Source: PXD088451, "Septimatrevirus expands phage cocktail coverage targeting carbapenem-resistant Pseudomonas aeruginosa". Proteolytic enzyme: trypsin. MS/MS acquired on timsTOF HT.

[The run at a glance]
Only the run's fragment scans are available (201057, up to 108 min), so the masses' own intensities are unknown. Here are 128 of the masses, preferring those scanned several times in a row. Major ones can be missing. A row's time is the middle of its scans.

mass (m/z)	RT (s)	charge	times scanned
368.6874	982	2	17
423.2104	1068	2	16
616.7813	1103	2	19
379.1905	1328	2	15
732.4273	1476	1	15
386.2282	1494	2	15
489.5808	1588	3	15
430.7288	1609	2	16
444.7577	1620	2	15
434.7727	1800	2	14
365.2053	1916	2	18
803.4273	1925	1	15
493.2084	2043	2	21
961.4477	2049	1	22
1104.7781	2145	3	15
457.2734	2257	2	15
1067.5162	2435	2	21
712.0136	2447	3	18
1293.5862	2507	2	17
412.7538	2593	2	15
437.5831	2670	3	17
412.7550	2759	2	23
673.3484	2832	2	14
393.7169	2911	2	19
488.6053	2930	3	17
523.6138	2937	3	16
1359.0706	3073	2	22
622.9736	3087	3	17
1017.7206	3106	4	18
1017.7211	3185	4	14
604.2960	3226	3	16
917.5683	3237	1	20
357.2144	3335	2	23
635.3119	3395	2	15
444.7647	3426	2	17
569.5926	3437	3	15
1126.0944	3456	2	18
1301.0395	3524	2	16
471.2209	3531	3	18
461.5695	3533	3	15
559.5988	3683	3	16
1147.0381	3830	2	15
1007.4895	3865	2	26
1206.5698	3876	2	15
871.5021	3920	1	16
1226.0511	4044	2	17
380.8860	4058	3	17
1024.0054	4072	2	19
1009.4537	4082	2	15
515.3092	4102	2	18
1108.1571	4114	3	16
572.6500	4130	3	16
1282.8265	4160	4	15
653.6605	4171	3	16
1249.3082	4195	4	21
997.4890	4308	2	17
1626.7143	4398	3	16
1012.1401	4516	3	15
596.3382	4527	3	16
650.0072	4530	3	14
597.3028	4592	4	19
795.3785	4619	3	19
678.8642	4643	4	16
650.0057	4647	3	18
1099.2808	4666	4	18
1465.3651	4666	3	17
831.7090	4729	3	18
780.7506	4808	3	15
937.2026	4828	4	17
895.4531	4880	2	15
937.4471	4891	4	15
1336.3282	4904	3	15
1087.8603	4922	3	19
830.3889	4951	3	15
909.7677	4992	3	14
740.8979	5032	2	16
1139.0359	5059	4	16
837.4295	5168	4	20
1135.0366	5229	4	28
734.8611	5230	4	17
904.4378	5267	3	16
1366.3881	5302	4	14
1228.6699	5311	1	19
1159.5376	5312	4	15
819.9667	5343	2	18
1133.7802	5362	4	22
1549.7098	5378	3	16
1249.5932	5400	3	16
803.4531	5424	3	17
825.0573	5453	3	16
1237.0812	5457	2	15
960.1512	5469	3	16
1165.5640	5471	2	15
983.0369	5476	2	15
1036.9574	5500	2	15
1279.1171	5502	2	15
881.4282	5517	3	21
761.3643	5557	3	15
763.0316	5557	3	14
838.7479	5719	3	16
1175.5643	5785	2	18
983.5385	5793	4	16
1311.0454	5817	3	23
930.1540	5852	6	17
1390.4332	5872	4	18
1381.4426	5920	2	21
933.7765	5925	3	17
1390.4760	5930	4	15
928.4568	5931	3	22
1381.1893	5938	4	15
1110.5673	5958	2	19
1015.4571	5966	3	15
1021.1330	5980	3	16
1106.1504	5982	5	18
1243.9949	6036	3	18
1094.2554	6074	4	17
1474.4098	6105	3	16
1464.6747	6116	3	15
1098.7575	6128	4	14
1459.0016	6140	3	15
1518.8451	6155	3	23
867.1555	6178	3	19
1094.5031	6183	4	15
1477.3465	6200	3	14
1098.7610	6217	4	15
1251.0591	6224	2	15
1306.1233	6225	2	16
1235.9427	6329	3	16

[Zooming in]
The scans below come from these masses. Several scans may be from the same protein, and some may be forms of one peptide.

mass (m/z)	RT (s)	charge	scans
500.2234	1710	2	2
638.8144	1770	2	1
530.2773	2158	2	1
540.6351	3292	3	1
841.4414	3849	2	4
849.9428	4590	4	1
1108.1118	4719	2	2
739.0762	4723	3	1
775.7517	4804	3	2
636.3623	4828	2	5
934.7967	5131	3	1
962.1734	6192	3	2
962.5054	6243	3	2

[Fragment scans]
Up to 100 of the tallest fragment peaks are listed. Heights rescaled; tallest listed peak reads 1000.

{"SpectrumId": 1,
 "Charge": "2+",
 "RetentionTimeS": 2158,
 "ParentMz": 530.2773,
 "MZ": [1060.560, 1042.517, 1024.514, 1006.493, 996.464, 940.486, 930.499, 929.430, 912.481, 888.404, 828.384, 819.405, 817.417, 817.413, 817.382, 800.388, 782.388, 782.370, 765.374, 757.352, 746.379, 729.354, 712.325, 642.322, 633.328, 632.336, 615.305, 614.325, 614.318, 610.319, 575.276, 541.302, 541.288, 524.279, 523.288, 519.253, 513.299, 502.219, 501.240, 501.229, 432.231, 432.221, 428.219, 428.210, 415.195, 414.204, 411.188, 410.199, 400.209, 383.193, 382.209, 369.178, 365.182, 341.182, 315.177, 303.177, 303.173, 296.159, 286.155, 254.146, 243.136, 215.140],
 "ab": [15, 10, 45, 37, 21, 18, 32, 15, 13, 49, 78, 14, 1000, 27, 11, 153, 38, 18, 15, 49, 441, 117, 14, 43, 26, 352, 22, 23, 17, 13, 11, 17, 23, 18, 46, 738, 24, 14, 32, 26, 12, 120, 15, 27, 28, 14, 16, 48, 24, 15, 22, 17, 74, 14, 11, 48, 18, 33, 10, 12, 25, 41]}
Proposed peptide: EIANLSEQR
Estimated probability: 0.99
Fragment ions: y7 817.417, y4 519.253, y6 746.379, y5 632.336, y7-NH3 800.388, y3 432.221, y6-NH3 729.354, y6-NH3^2+ 365.182, b4-H2O 410.199, y2 303.177, b5-H2O 523.288, a2 215.140, b3-H2O 296.159, y8 930.499, y4-H2O 501.240, y3-NH3 415.195, b4 428.210, b2 243.136, y7-H2O^2+ 400.209, y5-H2O 614.325, y5-NH3 615.305, b5 541.302, b4-NH3 411.188, b6-H2O 610.319, y2-NH3 286.155

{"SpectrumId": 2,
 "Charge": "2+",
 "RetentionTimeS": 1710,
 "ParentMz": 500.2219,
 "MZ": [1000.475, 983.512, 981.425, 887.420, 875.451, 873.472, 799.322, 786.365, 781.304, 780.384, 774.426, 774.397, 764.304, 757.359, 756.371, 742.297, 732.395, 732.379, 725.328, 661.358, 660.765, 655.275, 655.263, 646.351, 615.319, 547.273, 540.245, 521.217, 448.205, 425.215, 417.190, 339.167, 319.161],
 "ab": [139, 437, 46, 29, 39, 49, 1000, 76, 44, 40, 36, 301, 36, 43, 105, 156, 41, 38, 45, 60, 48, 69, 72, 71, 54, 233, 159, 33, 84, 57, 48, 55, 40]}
Proposed peptide: SLGSDDSYR
Estimated probability: 0.99
Fragment ions: y7 799.322, y4 540.245, y6 742.297, y5 655.263, y3 425.215, y7-H2O 781.304

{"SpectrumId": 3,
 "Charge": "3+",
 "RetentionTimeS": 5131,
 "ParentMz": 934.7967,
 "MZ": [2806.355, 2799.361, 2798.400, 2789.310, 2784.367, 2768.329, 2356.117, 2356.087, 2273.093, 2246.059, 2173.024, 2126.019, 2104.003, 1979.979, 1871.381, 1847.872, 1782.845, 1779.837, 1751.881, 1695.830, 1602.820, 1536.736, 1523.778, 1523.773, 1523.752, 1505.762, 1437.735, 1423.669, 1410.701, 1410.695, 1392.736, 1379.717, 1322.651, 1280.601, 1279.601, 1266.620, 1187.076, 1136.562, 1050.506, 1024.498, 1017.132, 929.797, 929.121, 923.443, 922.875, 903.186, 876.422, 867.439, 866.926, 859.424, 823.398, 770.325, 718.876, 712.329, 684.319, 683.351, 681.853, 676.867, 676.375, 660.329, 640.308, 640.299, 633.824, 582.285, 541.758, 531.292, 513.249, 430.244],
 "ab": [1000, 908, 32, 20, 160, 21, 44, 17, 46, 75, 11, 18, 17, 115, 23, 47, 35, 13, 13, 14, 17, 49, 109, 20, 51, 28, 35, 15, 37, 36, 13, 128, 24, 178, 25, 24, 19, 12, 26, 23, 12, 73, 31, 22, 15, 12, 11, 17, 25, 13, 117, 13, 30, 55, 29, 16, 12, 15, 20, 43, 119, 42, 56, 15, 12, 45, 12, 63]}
Proposed peptide: IAIMHLGC(cam)IEQIGSPMDIYETPASR
Estimated probability: 0.90
Fragment ions: b12 1379.717, y7 823.398, b18 1979.979, y4 430.244, b11^2+ 633.824, y13^2+ 712.329, y14 1536.736, y5 531.292, b21-NH3 2356.117, y6 660.329, y11^2+ 640.299, prec-NH3^3+ 929.121, b13^2+ 718.876, b14-H2O 1505.762, y11 1279.601, b11 1266.620, b14 1523.773, b21^2+ 1187.076, b19-NH3 2126.019, b15-H2O 1602.820, b16-H2O^2+ 867.439, y13 1423.669, b16 1751.881, b20^2+ 1136.562, b12-NH3^2+ 681.853, b16^2+ 876.422

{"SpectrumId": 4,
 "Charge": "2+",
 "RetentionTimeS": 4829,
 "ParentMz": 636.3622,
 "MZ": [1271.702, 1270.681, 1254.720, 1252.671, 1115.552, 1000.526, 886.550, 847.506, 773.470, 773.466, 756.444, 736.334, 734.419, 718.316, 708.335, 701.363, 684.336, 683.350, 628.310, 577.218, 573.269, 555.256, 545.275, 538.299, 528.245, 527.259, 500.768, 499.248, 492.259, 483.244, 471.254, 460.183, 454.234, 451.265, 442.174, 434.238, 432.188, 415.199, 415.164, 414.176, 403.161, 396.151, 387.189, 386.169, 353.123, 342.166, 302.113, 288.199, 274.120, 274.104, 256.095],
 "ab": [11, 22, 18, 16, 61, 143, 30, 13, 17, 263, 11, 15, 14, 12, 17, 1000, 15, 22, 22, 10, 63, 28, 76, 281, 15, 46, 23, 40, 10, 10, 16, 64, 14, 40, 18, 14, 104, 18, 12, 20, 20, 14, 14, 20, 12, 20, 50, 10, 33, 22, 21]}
Proposed peptide: AGEQLPGFALLR
Estimated probability: 0.90
Fragment ions: y7 773.466, b5 499.248, y8 886.550, b4 386.169, a5 471.254, prec 1271.702, y7-NH3 756.444, y2 288.199
Looks chimeric with: GTDWLYSYLR (2+), giving b3 274.104, y3 451.265, b4 460.183, y4 538.299, b5 573.269, y5 701.363, b6 736.334, y7 1000.526, y8 1115.552

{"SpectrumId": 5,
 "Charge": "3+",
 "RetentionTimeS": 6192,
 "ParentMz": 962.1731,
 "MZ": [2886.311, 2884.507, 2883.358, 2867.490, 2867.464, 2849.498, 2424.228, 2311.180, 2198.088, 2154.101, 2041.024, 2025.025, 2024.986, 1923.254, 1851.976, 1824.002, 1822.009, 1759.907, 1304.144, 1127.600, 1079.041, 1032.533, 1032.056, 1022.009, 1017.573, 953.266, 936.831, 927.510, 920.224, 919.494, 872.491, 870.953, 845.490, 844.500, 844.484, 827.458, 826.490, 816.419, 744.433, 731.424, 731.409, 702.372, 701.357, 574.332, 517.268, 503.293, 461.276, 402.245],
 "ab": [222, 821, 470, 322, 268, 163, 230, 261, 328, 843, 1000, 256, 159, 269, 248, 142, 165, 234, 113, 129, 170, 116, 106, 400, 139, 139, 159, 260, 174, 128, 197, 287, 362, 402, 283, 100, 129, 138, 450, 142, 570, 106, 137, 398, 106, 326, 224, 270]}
Proposed peptide: FSLINGVLPDANLEQQLC(cam)QGIATLNR
Estimated probability: 0.90
Fragment ions: y18 2041.024, y19 2154.101, prec 2884.507, b7 731.409, y7 744.433, b8 844.500, y5 574.332, b20 2198.088, y4 503.293, y15-NH3^2+ 870.953, y3 402.245, b21 2311.180, y22 2424.228, b4 461.276, y8 872.491, y12^2+ 701.357, b8-H2O 826.490, b11 1127.600, y9 1032.533, b8-NH3 827.458

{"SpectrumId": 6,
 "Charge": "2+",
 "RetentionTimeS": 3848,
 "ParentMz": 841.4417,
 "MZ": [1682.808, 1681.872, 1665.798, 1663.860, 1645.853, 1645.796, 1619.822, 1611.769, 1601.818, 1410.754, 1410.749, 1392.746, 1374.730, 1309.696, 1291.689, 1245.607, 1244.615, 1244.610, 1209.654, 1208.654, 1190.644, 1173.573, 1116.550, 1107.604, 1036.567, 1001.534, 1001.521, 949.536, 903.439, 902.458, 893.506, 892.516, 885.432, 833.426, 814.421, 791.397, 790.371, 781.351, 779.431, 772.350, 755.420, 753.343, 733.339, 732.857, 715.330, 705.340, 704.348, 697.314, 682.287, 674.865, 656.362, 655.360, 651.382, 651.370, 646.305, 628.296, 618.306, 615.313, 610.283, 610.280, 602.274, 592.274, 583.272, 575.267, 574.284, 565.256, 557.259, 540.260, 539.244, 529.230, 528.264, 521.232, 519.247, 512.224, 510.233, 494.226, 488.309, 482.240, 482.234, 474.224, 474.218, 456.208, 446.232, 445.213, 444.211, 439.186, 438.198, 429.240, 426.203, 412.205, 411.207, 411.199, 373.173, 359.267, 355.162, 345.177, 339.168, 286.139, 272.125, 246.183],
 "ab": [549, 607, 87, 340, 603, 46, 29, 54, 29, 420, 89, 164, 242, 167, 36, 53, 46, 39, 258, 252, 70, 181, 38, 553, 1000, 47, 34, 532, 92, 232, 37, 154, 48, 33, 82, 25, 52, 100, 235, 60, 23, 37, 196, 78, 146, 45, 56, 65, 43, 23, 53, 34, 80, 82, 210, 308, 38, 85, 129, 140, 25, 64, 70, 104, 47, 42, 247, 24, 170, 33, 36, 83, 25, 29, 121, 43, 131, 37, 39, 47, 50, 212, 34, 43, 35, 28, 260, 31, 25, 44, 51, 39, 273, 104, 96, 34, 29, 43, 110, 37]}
Proposed peptide: DGVTTTASGLQYEIVK
Estimated probability: 0.99
Fragment ions: y9 1036.567, prec 1681.872, y10 1107.604, y8 949.536, b7-H2O 628.296, b4 373.173, y11 13C 1209.654, y11 1208.654, b6-H2O 557.259, y6 779.431, b5-H2O 456.208, b7 646.305, b8 733.339, y12 1309.696, y13-H2O 1392.746, y7 892.516, b8-H2O 715.330, y4 488.309, b3 272.125, b6 575.267, y3 359.267, b4-H2O 355.162, b10 903.439, y13 1410.749, y5 651.370, y11-H2O 1190.644, b9-H2O 772.350, b5 474.218, b10-H2O 885.432, a8 705.340, a7 618.306, y2 246.183, y12-H2O 1291.689, a4 345.177, y12^2+ 655.360, y14^2+ 755.420

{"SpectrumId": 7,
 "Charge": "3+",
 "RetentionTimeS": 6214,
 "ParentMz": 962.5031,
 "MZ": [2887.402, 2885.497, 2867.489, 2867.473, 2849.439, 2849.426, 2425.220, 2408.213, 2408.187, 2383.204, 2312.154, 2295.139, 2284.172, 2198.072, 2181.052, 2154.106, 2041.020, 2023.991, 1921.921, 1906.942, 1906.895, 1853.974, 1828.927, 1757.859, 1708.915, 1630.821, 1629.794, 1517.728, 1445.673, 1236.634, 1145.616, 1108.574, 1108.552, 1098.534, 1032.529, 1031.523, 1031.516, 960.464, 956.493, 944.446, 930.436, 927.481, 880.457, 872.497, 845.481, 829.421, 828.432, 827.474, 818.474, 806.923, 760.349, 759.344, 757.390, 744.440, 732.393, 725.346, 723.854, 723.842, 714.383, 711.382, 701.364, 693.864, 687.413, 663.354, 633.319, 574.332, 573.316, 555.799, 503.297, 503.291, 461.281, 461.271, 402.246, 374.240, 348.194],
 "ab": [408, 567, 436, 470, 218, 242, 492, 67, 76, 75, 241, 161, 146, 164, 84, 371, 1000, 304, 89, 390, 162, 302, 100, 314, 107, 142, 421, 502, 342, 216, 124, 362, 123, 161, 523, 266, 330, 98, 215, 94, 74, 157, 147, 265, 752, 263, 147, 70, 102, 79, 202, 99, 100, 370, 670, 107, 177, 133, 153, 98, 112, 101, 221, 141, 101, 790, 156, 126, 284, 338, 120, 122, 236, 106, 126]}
Against scan 5, this peptide measures about 0.99 Da heavier. Shared peaks include that scan's y4, y5, y7, y8, y9, y12^2+, y18 and y19. Moved by the same mass: scan 5's b7 to 732.393, b8 to 845.481, b21 to 2312.154, y22 to 2425.220.
Proposed peptide: FSLIN(deam)GVLPDANLEQQLC(cam)QGIATLNR
Estimated probability: 0.95
Fragment ions: y18 2041.020, y5 574.332, b8 845.481, b7 732.393, prec 2885.497, y9 1032.529, y22 2425.220, y19 2154.106, y7 744.440, y4 503.291, y18-NH3 2023.991, b17 1853.974, y8 872.497, b21 2312.154, y3 402.246, y6 687.413, prec-H2O^3+ 956.493, b21-NH3 2295.139, y10^2+ 573.316, b7-H2O 714.383, a21 2284.172, b3 348.194, y10 1145.616, b4 461.271, y12^2+ 701.364, b6 633.319, y13-NH3^2+ 757.390, y16 1828.927, b20-H2O 2181.052, y22-NH3 2408.187, b22 2383.204, b8-H2O 827.474

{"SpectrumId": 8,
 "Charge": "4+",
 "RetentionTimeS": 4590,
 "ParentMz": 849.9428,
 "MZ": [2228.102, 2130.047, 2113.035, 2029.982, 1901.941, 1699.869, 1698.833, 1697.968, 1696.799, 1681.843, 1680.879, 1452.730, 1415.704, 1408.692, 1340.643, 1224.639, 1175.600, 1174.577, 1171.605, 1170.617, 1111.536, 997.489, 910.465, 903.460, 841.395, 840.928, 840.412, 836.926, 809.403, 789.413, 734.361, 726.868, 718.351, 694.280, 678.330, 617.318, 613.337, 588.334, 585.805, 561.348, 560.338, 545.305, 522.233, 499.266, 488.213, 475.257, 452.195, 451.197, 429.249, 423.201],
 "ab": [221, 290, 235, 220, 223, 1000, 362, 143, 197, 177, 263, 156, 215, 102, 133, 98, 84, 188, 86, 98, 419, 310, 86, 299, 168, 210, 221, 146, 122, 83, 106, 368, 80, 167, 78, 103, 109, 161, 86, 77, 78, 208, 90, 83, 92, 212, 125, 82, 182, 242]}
Proposed peptide: unknown
Part of the spectrum fits: FVLDLNSTTYQIER (2+), giving b4 475.257, y4 545.305, b7 789.413, y7 910.465, y8 997.489, y9 1111.536, y12 1452.730

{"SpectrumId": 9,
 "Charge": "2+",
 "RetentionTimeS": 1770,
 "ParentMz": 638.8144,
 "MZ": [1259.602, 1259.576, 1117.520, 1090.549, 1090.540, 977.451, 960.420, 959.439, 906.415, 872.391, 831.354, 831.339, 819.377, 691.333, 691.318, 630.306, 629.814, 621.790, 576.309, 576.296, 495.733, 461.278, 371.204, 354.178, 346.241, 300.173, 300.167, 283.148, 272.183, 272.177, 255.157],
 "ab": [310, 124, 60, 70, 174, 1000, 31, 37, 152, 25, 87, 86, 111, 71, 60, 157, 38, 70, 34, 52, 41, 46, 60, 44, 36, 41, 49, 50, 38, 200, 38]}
Proposed peptide: WLASQDDDKAK
Estimated probability: 0.99
Fragment ions: y9 977.451, a2 272.177, y10 1090.540, prec-NH3^2+ 630.306, y8 906.415, y7 819.377, y6 691.333, b3 371.204, y5 576.296, y4 461.278, b2 300.173, prec-H2O^2+ 629.814, y9-H2O 959.439, y3 346.241, y9-NH3 960.420

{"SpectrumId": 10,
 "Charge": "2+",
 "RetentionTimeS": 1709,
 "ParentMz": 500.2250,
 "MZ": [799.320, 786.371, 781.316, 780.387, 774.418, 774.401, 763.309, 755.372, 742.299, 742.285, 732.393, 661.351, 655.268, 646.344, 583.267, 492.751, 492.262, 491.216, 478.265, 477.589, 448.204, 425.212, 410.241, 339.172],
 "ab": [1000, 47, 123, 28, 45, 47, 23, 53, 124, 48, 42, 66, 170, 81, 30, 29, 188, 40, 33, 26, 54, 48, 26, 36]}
The same precursor as scan 2 and at about the same time. Recurring here: that scan's y3, y5, y6 and y7.
Proposed peptide: SLGSDDSYR
Estimated probability: 0.99
Fragment ions: y7 799.320, y5 655.268, y6 742.299, y7-H2O 781.316, y3 425.212, prec-H2O^2+ 491.216

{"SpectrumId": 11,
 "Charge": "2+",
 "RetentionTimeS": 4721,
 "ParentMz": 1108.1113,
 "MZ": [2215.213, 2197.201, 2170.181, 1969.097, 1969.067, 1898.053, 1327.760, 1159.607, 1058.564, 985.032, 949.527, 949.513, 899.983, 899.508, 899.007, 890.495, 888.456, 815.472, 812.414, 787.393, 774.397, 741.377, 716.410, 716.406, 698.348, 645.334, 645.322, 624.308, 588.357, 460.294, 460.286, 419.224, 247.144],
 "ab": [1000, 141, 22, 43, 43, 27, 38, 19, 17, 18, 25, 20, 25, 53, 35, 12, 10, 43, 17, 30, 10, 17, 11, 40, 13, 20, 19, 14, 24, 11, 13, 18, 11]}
Proposed peptide: FVATPEAATGLTLQVQGATLAR
Estimated probability: 0.99
Fragment ions: prec 2215.213, y18^2+ 13C 899.508, y20 1969.067, y8 815.472, y7 716.406, y13 1327.760, y18^2+ 899.007, b8 787.393, y19 1898.053, y19^2+ 949.527, y6 588.357, b12 1159.607, b6 645.322, b4 419.224, y20^2+ 985.032, b11 1058.564, y4 460.286, b7-H2O 698.348, y18-NH3^2+ 890.495, b2 247.144, b9 888.456

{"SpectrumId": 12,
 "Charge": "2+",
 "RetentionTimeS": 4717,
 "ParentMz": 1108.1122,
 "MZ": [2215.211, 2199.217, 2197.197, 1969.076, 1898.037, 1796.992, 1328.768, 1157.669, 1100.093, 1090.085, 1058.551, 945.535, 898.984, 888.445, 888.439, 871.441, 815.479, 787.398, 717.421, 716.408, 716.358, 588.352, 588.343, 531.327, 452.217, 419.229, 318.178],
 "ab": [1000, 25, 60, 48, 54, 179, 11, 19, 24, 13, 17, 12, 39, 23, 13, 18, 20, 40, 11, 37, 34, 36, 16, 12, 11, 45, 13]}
The same precursor as scan 11 and at about the same time. The peaks in common include scan 11's b8, b9, b11, y6, y7, y8, y19 and y20.
Proposed peptide: FVATPEAATGLTLQVQGATLAR
Estimated probability: 0.99
Fragment ions: prec 2215.211, y18 1796.992, y19 1898.037, y20 1969.076, b4 419.229, b8 787.398, y18^2+ 898.984, y7 716.408, b7 716.358, b9 888.445, y8 815.479, y11 1157.669, b11 1058.551, y6 588.343, b3 318.178, y5 531.327

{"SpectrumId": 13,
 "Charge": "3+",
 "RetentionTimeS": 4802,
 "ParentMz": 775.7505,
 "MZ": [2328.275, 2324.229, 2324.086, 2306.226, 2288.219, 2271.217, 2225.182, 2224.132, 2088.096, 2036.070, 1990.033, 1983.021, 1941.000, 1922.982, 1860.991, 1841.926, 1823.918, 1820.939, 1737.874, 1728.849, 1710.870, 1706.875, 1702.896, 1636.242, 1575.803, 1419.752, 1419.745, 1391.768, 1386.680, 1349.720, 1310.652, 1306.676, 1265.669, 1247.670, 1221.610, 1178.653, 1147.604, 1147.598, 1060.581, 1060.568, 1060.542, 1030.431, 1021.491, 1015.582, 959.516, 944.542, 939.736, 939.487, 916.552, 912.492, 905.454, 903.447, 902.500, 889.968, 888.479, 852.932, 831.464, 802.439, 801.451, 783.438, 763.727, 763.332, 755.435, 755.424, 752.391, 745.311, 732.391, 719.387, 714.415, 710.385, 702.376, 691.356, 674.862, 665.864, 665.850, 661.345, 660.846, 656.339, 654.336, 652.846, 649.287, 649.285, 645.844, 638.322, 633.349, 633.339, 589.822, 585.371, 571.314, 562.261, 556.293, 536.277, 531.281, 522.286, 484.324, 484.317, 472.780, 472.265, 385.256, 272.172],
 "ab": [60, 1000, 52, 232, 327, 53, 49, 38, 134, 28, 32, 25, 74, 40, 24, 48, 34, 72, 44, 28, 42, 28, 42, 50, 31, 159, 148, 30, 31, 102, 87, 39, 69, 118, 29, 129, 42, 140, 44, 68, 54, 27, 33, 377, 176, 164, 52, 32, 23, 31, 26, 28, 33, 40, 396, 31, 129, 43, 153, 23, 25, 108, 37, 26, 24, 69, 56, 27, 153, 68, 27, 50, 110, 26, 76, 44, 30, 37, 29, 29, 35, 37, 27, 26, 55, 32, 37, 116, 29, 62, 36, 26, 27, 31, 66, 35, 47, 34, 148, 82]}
Proposed peptide: IFKDDLVLAYSTASSETVLPR
Estimated probability: 0.99
Fragment ions: y8 888.479, b9 1015.582, y9 959.516, b8 944.542, b13-H2O 1419.752, y6 714.415, y7 801.451, y3 385.256, y11 1147.598, b7 831.464, b10 1178.653, b11-H2O 1247.670, y5 585.371, b12-H2O^2+ 674.862, b12-NH3 1349.720, y12 1310.652, y2 272.172, b18 1941.000, b11 1265.669, y10 1060.568, b13-H2O^2+ 710.385, y4 484.324, b6 732.391, y13^2+ 691.356, b17 1841.926, b8^2+ 472.780, b18-H2O 1922.982, b10^2+ 589.822, b17-H2O 1823.918, b11^2+ 633.339, b19-H2O 2036.070, b13^2+ 719.387, y7-H2O 783.438, a8 916.552

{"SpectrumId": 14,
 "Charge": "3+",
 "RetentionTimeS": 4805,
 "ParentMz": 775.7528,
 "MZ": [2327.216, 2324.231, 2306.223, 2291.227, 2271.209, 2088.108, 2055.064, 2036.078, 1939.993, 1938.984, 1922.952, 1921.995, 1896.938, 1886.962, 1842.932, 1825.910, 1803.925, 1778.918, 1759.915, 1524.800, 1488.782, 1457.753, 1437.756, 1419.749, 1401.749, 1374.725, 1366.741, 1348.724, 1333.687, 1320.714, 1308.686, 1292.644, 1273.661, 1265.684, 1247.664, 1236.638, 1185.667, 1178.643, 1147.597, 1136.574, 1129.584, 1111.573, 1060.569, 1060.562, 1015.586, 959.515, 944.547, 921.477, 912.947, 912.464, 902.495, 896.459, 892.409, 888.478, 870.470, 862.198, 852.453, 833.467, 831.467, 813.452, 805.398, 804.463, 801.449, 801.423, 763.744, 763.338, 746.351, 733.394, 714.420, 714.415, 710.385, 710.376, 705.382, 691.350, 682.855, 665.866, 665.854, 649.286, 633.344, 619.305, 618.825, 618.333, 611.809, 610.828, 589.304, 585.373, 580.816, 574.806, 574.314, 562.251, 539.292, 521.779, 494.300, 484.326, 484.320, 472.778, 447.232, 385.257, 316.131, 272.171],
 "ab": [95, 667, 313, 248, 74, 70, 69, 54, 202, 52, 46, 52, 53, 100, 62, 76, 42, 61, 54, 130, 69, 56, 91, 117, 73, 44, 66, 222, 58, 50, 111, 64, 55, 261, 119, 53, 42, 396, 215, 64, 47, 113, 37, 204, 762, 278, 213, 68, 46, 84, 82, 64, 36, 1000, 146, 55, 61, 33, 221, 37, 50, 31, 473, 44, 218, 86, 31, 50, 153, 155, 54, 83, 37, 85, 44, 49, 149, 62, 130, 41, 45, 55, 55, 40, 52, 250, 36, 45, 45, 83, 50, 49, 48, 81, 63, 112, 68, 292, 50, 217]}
Same precursor as scan 13 and at about the same time. Recurring here: scan 13's y5, y6, y7, y8, y9, y10, y11 and y13^2+.
Proposed peptide: IFKDDLVLAYSTASSETVLPR
Estimated probability: 0.99
Fragment ions: y8 888.478, b9 1015.586, y7 801.449, b10 1178.643, y3 385.257, y9 959.515, b11 1265.684, y5 585.373, b12-H2O 1348.724, b7 831.467, y2 272.171, y11 1147.597, b8 944.547, y10 1060.562, y6 714.415, y8-H2O 870.470, b11^2+ 633.344, b14 1524.800, b11-H2O 1247.664, b13-H2O 1419.749, b8^2+ 472.778, b13 1437.756, y13^2+ 691.350, b17-H2O^2+ 912.464, b13-H2O^2+ 710.376, y17-H2O^2+ 902.495, y4 484.326, b17^2+ 921.477, b12 1366.741, y12-H2O 1292.644, b19-H2O 2036.078, y10-H2O^2+ 521.779, y11-H2O 1129.584, b17-NH3^2+ 912.947, b18-H2O 1922.952, y17-H2O 1803.925, b5 619.305, b7-H2O 813.452, b10-H2O^2+ 580.816

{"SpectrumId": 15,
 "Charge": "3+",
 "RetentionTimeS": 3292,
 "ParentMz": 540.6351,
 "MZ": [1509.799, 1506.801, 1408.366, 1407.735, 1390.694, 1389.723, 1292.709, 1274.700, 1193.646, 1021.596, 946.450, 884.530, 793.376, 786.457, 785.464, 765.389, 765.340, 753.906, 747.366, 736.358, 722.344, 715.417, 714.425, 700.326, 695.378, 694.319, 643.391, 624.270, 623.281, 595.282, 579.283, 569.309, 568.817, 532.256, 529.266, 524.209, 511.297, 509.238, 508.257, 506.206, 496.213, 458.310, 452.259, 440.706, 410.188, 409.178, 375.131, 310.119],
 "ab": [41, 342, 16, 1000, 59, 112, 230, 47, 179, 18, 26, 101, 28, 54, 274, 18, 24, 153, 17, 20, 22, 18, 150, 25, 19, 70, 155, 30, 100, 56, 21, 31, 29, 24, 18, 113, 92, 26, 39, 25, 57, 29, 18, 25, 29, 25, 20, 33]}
Proposed peptide: LVDVGDHVAAGQVLAR
Estimated probability: 0.99
Fragment ions: y14 1407.735, y15 1506.801, y8 785.464, y13 1292.709, y12 1193.646, y6 643.391, y15^2+ 753.906, y7 714.425, y14-H2O 1389.723, y9 884.530, y10^2+ 511.297, y14-NH3 1390.694, y13-H2O 1274.700, y4 458.310, y11^2+ 568.817, b7 736.358, y10 1021.596

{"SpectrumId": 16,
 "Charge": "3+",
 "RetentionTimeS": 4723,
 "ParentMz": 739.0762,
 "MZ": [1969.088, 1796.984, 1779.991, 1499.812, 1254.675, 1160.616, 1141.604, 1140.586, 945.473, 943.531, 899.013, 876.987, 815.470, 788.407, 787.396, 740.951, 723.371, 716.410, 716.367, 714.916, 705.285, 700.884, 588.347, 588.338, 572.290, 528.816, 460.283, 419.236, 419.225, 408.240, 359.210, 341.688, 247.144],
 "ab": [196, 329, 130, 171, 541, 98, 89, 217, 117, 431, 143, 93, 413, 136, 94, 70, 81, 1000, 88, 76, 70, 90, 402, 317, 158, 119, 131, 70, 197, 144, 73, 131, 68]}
The same neutral mass as scan 11, at another charge and at about the same time. Shared peaks include that scan's b4, b8, y4, y6, y7, y8, y18^2+ and y20.
Proposed peptide: FVATPEAATGLTLQVQGATLAR
Estimated probability: 0.99
Fragment ions: y7 716.410, b13-H2O 1254.675, y9 943.531, y8 815.470, y6 588.347, y18 1796.984, b4 419.225, y20 1969.088, b15 1499.812, y8^2+ 408.240, y18^2+ 899.013, y4 460.283, y18-NH3 1779.991, y10^2+ 528.816, b10 945.473, b8 787.396, b12-H2O 1141.604, b7 716.367, y14^2+ 714.916, b2 247.144

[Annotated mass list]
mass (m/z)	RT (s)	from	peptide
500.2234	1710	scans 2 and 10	SLGSDDSYR
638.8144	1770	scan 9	WLASQDDDKAK
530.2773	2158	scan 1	EIANLSEQR
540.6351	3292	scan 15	LVDVGDHVAAGQVLAR
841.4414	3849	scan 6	DGVTTTASGLQYEIVK
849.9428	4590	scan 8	unlabelled
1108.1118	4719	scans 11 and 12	FVATPEAATGLTLQVQGATLAR
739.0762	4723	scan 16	FVATPEAATGLTLQVQGATLAR
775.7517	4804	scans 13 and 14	IFKDDLVLAYSTASSETVLPR
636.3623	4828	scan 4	AGEQLPGFALLR
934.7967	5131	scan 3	IAIMHLGC(cam)IEQIGSPMDIYETPASR
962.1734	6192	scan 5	FSLINGVLPDANLEQQLC(cam)QGIATLNR
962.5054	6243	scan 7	FSLIN(deam)GVLPDANLEQQLC(cam)QGIATLNR